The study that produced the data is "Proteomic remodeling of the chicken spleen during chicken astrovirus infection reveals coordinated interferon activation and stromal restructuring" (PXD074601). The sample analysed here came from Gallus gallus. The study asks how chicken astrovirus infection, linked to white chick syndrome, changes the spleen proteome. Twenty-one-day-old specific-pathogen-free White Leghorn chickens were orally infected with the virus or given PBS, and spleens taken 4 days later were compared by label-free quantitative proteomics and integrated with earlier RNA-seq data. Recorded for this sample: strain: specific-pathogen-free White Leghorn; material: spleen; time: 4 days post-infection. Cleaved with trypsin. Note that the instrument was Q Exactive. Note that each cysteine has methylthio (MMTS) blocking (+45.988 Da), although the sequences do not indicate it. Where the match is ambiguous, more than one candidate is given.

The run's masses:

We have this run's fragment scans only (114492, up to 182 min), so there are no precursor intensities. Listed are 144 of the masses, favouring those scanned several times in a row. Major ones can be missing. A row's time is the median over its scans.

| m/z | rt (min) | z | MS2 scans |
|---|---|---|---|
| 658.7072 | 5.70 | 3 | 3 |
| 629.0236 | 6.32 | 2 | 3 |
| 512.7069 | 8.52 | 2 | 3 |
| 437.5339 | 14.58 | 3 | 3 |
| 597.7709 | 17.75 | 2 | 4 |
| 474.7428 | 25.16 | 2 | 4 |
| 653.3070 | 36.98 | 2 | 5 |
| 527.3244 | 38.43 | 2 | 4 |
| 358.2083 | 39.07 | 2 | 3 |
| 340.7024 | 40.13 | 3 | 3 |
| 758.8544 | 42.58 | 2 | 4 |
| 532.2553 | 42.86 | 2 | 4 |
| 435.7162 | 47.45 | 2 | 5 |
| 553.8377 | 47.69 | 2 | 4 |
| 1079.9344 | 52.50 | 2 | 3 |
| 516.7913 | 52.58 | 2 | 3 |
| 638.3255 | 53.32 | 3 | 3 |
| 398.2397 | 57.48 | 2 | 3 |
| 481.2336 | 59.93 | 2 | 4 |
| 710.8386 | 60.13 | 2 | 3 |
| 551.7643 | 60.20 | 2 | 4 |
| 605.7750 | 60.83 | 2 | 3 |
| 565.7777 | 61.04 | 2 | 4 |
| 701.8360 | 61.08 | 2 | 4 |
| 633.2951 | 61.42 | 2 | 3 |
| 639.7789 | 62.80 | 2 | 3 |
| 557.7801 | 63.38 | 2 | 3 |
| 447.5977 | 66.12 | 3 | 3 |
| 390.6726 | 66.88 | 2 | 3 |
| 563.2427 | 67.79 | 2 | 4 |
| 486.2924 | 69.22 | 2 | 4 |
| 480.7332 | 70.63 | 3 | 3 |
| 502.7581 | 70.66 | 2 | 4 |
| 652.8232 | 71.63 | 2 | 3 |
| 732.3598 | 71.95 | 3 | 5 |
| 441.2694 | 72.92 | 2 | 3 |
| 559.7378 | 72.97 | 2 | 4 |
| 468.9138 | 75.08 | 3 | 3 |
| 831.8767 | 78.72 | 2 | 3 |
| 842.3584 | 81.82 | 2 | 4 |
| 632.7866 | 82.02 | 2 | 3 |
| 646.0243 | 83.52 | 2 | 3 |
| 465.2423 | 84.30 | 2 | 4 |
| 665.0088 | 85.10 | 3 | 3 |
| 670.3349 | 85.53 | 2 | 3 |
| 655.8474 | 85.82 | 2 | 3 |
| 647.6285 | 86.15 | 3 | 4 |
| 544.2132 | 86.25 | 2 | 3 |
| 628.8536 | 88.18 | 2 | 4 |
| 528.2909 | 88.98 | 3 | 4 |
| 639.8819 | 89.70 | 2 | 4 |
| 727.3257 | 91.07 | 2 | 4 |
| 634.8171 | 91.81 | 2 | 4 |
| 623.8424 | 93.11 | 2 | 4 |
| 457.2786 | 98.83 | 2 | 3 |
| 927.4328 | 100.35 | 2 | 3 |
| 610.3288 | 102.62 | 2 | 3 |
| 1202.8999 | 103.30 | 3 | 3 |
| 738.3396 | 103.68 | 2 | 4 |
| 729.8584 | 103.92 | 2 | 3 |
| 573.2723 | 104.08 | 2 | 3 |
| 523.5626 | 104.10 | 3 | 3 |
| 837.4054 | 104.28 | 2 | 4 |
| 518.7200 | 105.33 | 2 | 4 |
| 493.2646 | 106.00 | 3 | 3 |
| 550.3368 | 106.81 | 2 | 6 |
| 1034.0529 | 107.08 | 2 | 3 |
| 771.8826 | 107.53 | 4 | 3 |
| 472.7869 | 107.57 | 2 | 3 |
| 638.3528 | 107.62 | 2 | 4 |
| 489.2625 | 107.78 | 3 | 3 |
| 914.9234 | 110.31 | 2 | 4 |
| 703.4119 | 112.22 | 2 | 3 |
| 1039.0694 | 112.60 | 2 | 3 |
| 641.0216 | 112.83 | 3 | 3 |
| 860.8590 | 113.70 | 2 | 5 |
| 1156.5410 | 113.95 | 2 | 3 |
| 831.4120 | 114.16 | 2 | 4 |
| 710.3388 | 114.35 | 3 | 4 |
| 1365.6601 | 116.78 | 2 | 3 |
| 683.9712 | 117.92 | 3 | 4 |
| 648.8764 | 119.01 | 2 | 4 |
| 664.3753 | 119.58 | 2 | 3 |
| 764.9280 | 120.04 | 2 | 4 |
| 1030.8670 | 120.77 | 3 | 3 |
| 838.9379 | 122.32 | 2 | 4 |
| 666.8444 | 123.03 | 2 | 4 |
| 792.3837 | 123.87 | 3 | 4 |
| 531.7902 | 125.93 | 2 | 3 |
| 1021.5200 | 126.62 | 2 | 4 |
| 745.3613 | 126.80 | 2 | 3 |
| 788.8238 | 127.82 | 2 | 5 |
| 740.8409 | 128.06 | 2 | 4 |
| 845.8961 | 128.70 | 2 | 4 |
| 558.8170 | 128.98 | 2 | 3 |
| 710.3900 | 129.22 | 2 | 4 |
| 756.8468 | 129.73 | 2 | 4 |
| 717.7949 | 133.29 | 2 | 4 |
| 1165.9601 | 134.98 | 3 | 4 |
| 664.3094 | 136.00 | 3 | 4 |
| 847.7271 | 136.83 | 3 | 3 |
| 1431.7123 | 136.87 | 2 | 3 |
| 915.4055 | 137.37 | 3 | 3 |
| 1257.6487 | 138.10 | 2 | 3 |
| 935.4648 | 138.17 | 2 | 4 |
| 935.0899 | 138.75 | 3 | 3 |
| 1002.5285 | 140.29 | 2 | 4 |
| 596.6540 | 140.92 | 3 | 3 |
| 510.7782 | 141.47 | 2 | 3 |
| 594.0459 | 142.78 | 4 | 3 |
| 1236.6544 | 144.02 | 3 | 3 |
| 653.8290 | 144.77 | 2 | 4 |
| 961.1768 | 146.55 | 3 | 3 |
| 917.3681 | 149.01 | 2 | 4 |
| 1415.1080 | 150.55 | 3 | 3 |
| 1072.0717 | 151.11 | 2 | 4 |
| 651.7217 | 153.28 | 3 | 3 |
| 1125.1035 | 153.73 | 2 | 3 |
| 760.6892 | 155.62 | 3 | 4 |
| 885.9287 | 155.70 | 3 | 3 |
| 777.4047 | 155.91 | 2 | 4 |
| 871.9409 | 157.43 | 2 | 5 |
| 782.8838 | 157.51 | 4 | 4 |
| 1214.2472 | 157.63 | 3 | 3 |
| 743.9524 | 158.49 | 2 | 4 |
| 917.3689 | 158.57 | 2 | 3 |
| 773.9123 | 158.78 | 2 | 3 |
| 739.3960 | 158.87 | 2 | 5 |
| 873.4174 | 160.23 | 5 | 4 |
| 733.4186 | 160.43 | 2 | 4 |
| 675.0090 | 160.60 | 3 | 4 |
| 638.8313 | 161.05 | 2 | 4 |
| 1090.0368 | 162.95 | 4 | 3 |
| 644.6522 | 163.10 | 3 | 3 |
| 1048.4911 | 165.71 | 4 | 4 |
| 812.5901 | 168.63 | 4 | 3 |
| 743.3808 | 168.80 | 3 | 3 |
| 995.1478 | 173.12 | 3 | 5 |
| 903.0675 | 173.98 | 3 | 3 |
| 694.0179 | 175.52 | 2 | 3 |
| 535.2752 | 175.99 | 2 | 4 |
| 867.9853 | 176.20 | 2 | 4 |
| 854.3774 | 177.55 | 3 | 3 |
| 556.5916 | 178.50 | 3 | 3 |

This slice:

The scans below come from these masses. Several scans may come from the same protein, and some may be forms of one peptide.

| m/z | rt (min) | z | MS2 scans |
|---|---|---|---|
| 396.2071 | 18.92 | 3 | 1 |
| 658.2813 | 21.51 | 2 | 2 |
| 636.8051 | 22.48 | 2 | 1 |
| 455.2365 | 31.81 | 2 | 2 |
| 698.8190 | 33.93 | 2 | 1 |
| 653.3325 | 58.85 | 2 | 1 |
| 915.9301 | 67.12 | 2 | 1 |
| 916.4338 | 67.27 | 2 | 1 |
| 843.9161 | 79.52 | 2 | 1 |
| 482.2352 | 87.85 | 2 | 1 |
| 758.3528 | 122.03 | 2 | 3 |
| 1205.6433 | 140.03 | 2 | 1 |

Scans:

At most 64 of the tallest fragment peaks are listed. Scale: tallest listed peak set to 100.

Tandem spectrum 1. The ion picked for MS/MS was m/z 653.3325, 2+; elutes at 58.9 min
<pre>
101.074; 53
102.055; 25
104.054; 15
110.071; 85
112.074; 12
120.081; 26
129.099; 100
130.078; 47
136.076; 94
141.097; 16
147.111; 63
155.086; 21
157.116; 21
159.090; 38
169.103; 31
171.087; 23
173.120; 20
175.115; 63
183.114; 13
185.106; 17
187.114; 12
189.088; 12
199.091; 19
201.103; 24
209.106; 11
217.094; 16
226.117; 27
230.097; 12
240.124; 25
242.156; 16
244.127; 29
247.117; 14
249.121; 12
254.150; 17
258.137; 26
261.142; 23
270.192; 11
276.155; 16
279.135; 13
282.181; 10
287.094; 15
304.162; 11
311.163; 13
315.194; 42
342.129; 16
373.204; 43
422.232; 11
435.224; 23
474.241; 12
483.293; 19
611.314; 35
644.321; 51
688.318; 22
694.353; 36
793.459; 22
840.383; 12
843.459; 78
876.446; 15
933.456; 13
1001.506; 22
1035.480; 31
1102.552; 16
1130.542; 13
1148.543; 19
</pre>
Assignment: RLPEDLYNER picked at isotope +1 (moderate)
From: Cytochrome b-c1 complex subunit 7 (UQCRB, A0A8V0YD57), if the peptide is right
Annotated peaks:
102.055	imm E
136.076	imm Y
270.192	b2
304.162	y2
342.129	PED internal
435.224	b7-H2O++
611.314	b5
644.321	prec-NH3++
694.353	y5
1001.506	b8
1035.480	y8
1102.552	a9
1130.542	b9
1148.543	y9

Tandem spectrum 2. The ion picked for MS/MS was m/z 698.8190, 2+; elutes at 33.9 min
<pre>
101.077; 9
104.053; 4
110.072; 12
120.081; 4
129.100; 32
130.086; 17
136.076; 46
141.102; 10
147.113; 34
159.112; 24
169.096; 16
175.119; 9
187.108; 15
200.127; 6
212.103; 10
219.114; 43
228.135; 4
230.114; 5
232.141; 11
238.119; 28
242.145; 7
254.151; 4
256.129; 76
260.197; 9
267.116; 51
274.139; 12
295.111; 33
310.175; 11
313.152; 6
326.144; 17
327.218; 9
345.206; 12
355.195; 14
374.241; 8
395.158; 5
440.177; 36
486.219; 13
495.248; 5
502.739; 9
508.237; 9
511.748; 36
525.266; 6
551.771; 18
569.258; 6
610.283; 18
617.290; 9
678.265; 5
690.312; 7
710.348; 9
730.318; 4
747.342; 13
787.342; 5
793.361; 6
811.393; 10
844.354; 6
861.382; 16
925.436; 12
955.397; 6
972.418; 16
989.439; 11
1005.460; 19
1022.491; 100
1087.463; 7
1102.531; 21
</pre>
Assignment: YMIQNHGENYK (very high)
From: Nucleolar protein 16 (NOP16, A0A8V0YNA0)
Annotated peaks:
104.053	imm M
110.072	imm H
130.086	y1-NH3
136.076	imm Y
147.113	y1
267.116	a2
295.111	b2
310.175	y2
486.219	y8-H2O++
551.771	y9++
610.283	y5
617.290	y10++
690.312	prec-NH3++
730.318	y6-NH3
747.342	y6
787.342	b6
844.354	y7-NH3
861.382	y7
955.397	b8-H2O
972.418	y8-NH3
989.439	y8
1087.463	b9
1102.531	y9

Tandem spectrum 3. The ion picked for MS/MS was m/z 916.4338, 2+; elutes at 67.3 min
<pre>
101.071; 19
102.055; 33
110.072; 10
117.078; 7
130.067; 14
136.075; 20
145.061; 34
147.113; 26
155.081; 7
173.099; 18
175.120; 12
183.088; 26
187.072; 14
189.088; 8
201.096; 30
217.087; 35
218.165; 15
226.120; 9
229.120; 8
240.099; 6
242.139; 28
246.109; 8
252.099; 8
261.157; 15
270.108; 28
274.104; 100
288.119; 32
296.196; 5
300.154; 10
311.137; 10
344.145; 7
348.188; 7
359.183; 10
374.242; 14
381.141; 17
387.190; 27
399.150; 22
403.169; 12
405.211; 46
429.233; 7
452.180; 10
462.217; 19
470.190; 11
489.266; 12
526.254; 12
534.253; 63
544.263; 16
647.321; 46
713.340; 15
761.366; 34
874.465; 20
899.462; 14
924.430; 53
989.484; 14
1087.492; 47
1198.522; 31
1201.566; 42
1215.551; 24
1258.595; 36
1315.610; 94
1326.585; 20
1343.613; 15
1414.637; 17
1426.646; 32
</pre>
Assignment: SGELQGGPDDNLIEGGGSK picked at isotope +2 (very high)
From: Exocyst complex component Sec8 (EXOC4, A0A8V0XRT2)
Annotated peaks:
101.071	imm Q
102.055	imm E
145.061	b2
147.113	y1
155.081	GP internal
187.072	GE internal
246.109	a3
270.108	GPD internal
274.104	b3
300.154	GEL internal
348.188	y4
387.190	b4
405.211	y5
534.253	y6
713.340	y15-H2O++
874.465	y9
989.484	y10
1087.492	y11-NH3
1201.566	y12
1258.595	y13
1315.610	y14
1426.646	y15-NH3

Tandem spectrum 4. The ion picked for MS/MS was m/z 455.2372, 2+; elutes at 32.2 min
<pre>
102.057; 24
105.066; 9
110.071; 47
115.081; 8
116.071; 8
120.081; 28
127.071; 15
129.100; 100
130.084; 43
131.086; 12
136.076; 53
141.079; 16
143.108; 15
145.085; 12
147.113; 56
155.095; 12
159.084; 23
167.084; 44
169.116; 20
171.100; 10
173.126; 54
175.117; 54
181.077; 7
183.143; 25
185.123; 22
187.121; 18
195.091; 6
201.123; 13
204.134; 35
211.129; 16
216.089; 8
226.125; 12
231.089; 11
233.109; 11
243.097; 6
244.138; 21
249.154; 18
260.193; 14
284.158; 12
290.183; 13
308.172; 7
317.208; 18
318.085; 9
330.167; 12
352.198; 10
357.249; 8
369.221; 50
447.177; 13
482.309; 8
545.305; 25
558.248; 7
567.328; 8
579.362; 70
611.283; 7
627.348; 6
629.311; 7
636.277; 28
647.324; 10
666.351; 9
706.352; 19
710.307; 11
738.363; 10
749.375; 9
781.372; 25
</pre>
Assignment: KDDSFLGK (very high)
From: Parvin alpha (PARVA, A0A8V0ZN45)
Annotated peaks:
120.081	imm F
130.084	y1-NH3
131.086	y1-NH3 isotope
147.113	y1
204.134	y2
666.351	y6
781.372	y7

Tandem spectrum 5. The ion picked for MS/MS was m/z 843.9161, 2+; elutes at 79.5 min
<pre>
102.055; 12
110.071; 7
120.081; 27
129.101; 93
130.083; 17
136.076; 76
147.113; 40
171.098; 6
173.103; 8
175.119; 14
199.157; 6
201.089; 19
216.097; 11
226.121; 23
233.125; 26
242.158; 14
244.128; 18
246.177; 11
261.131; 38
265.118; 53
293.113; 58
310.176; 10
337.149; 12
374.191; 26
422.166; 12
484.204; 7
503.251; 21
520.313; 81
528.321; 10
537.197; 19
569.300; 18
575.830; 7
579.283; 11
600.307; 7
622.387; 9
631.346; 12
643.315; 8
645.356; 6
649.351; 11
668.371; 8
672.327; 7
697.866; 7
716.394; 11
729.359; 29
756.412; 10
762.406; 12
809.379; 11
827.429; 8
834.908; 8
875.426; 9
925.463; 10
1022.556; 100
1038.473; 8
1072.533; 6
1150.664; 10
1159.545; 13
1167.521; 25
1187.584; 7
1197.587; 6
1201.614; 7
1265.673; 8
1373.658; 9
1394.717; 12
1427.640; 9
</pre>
Assignment: YEEDKPYLEPYLK (very high)
From: Cytochrome b-c1 complex subunit 7 (UQCRB, A0A8V0YD57)
Annotated peaks:
102.055	imm E
129.101	y1-H2O
136.076	imm Y
147.113	y1
244.128	DK internal
265.118	a2
293.113	b2
503.251	PYLE internal
520.313	y4
575.830	y9++
600.307	PYLEP internal
631.346	y5-H2O
649.351	y5
697.866	y11++
834.908	prec-H2O++
1022.556	y8
1038.473	b8
1150.664	y9
1167.521	b9
1265.673	y10
1394.717	y11
1427.640	b11

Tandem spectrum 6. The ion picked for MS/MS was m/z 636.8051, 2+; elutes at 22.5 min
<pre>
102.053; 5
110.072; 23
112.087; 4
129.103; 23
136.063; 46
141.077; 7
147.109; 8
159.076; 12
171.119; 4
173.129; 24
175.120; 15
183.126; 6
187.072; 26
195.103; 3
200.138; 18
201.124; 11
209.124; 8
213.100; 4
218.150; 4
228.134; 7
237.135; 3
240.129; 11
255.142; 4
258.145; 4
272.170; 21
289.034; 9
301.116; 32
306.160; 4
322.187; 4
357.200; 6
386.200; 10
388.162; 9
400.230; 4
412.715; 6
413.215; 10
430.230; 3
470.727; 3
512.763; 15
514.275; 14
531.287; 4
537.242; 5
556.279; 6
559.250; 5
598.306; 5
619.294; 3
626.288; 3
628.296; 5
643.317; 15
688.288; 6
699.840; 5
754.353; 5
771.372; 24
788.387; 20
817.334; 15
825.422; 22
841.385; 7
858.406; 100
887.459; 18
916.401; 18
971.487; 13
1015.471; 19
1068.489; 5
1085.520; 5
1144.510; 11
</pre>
Assignment: GENISQENQPR picked at isotope +1 (very high)
From: Exocyst complex component Sec8 (EXOC4, A0A8V0XRT2)
Annotated peaks:
112.087	imm R-NH3
159.076	a2
175.120	y1
187.072	b2
255.142	y2-NH3
272.170	y2
301.116	b3
400.230	y3
514.275	y4
626.288	y5-NH3
643.317	y5
754.353	y6-NH3
771.372	y6
841.385	y7-NH3
858.406	y7
971.487	y8
1068.489	y9-NH3
1085.520	y9

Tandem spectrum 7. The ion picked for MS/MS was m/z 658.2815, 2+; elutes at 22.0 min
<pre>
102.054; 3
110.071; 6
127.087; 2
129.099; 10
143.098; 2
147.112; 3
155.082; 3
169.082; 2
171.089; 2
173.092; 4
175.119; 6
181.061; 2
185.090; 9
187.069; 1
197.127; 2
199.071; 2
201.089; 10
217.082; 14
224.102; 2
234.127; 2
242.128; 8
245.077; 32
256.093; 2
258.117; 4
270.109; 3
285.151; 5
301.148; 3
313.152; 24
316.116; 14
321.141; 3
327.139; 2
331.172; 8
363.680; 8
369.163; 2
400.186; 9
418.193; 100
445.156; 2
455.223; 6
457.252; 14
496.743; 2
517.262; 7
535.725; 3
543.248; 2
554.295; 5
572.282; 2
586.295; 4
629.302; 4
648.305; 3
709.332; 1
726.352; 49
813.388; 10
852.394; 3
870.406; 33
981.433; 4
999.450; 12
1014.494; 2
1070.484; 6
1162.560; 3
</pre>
Assignment: TDNDGLGYRCR (low)
From: Low-density lipoprotein receptor-related protein 2 (LRP2, A0A8V0ZQA7), if the peptide is right
Annotated peaks:
175.119	y1
199.071	b2-H2O
217.082	b2
813.388	y6
870.406	y7

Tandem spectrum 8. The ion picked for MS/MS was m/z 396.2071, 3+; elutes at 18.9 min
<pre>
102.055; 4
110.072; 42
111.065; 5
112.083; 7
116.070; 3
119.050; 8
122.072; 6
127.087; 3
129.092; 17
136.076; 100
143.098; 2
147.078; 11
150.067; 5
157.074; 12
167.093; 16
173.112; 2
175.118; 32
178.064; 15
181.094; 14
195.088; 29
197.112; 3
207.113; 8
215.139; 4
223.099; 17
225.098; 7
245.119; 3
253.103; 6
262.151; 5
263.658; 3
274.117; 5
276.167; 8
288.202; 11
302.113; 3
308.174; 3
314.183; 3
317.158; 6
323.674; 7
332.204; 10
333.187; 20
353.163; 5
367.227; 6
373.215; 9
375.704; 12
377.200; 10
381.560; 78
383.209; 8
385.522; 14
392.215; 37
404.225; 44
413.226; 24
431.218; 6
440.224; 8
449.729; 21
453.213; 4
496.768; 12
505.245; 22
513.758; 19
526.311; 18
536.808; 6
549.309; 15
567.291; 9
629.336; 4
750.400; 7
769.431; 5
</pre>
Assignment: GHLESHLHTR (very high)
From: Aminomethyltransferase, mitochondrial (AMT, P28337)
Annotated peaks:
102.055	imm E
110.072	imm H
167.093	a2
175.118	y1
195.088	b2
263.658	y4++
276.167	y2
308.174	b3
323.674	y5-NH3++
375.704	y6++
377.200	y9+++
413.226	y3
431.218	y7-H2O++
440.224	y7++
496.768	y8++
526.311	y4
750.400	y6

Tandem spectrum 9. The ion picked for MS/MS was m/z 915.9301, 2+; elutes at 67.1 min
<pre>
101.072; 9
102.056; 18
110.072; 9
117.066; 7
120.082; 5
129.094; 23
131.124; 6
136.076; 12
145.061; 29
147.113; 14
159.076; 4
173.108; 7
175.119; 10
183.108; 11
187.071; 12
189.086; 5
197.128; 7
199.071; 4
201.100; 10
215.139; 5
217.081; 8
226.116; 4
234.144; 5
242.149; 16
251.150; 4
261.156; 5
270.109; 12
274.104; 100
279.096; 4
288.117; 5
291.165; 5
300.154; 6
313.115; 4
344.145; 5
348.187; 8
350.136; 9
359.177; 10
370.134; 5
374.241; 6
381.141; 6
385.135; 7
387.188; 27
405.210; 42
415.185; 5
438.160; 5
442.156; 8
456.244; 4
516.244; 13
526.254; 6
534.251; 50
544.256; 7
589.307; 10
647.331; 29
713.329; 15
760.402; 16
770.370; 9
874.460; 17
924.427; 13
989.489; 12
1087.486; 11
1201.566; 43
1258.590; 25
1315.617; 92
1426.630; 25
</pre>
Assignment: SGELQGGPDDNLIEGGGSK picked at isotope +1 (very high)
From: Exocyst complex component Sec8 (EXOC4, A0A8V0XRT2)
Annotated peaks:
101.072	imm Q
102.056	imm E
117.066	a2
145.061	b2
147.113	y1
159.076	GE-CO internal
187.071	GE internal
234.144	y2
242.149	LQ internal
270.109	GPD internal
274.104	b3
291.165	y3
300.154	GEL internal
348.187	y4
385.135	GPDD internal
387.188	b4
405.210	y5
442.156	PDDN internal
456.244	DNLI internal
516.244	y6-H2O
534.251	y6
544.256	y11-NH3++
647.331	y7
713.329	y15-H2O++
770.370	y16-NH3++
874.460	y9
989.489	y10
1087.486	y11-NH3
1201.566	y12
1258.590	y13
1315.617	y14
1426.630	y15-NH3

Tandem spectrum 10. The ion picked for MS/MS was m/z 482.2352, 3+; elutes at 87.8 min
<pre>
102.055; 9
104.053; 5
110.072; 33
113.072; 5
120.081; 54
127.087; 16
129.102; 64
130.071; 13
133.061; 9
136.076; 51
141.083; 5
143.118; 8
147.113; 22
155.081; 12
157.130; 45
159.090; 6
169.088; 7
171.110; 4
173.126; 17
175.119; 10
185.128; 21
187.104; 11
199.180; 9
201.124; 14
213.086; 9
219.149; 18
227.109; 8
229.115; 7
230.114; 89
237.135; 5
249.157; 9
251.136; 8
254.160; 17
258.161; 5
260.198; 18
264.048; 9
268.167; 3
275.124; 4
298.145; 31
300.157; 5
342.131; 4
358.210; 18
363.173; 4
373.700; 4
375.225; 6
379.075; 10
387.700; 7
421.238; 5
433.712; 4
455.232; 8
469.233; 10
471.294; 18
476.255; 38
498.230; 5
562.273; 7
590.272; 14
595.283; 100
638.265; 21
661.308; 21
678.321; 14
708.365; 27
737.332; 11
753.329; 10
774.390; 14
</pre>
Assignment: PRPEDIVNCDLK (very high)
From: Parvin alpha (PARVA, A0A8V0ZN45)
Annotated peaks:
102.055	imm E
129.102	y1-H2O
147.113	y1
237.135	b2-NH3
254.160	b2
260.198	y2
298.145	b5++
342.131	PED internal
375.225	y3
379.075	NCD internal
498.230	RPED internal
595.283	b5
638.265	y5
708.365	b6
737.332	y6

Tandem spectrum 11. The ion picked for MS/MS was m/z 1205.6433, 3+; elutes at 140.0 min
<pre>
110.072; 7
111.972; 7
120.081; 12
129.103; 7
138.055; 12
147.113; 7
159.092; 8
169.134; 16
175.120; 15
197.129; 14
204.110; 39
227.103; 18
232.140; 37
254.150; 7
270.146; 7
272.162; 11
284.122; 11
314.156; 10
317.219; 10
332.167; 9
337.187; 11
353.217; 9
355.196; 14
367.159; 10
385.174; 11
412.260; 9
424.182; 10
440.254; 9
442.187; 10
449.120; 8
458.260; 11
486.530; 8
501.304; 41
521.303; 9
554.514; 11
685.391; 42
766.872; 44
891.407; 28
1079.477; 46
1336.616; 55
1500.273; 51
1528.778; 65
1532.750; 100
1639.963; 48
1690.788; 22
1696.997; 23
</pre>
Assignment: VGLTSVGPPLRPPAAILGPEGTPVGTVTSGCPSPSLGK picked at isotope +2 (high)
From: Aminomethyltransferase, mitochondrial (AMT, P28337)
Annotated peaks:
129.103	a2
147.113	y1
169.134	PV-CO internal
197.129	PV internal
227.103	PE internal
254.150	VGP internal
284.122	GPE internal
317.219	y3
337.187	PPAA internal
353.217	b4-H2O
355.196	GTPV internal
440.254	b5-H2O
458.260	b5
501.304	y5
685.391	y7
766.872	y16++
891.407	y9
1079.477	y11
1336.616	y14
1500.273	y31++
1528.778	y32++
1532.750	y16
1639.963	b17
1690.788	y18
1696.997	b18

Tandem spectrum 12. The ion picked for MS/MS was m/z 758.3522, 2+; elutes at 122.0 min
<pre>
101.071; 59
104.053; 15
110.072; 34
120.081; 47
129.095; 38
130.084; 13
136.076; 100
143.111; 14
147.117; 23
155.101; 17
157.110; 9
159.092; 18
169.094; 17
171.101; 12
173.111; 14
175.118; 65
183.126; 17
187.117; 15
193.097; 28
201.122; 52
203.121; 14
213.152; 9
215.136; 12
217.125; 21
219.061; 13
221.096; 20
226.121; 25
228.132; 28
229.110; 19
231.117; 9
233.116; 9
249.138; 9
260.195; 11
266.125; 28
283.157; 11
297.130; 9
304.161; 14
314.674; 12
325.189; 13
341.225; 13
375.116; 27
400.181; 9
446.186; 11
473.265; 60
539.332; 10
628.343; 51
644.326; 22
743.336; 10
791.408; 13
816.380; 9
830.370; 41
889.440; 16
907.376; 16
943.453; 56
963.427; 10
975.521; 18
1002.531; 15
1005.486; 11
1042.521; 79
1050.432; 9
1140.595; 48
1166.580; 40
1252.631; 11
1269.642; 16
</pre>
Assignment: CPQVVISFYEER (very high)
From: a variant or close relative of Chromobox 3 (CBX3, A0A8V0XDL0)
Annotated peaks:
101.071	imm Q
120.081	imm F
136.076	imm Y
157.110	y1-H2O
175.118	y1
219.061	a2
304.161	y2
325.189	PQV internal
375.116	b3
743.336	y5
830.370	y6
943.453	y7
1042.521	y8
1252.631	y10-NH3
1269.642	y10

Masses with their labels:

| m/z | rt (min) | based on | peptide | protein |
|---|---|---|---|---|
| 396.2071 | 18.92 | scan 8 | GHLESHLHTR | AMT |
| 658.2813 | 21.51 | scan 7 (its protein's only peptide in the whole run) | TDNDGLGYRCR (uncertain) | LRP2, if the peptide is right (rests on one peptide) |
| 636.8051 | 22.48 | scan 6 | GENISQENQPR picked at isotope +1 | EXOC4 |
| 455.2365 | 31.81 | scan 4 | KDDSFLGK | PARVA |
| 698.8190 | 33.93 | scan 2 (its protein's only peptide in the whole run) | YMIQNHGENYK | NOP16 (rests on one peptide) |
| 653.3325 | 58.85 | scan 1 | RLPEDLYNER picked at isotope +1 (uncertain) | UQCRB, if the peptide is right |
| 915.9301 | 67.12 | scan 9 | SGELQGGPDDNLIEGGGSK picked at isotope +1 | EXOC4 |
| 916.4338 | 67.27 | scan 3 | SGELQGGPDDNLIEGGGSK picked at isotope +2 | EXOC4 |
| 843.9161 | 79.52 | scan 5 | YEEDKPYLEPYLK | UQCRB |
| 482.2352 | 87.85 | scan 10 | PRPEDIVNCDLK | PARVA |
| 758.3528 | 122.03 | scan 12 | CPQVVISFYEER | a variant or close relative of CBX3 |
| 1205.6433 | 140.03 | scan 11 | VGLTSVGPPLRPPAAILGPEGTPVGTVTSGCPSPSLGK picked at isotope +2 | AMT |

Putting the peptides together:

- Scans 3, 6 and 9: 2 peptides of Exocyst complex component Sec8 (EXOC4, A0A8V0XRT2). These scans cover residues 310-320 and 453-471 of its 959 residues.
- Scans 4 and 10: 2 peptides of Parvin alpha (PARVA, A0A8V0ZN45). These scans cover residues 25-32 and 344-355 of its 372 residues.
- Scans 8 and 11: 2 peptides of Aminomethyltransferase, mitochondrial (AMT, P28337). These scans cover residues 53-62 and 310-347 of its 392 residues.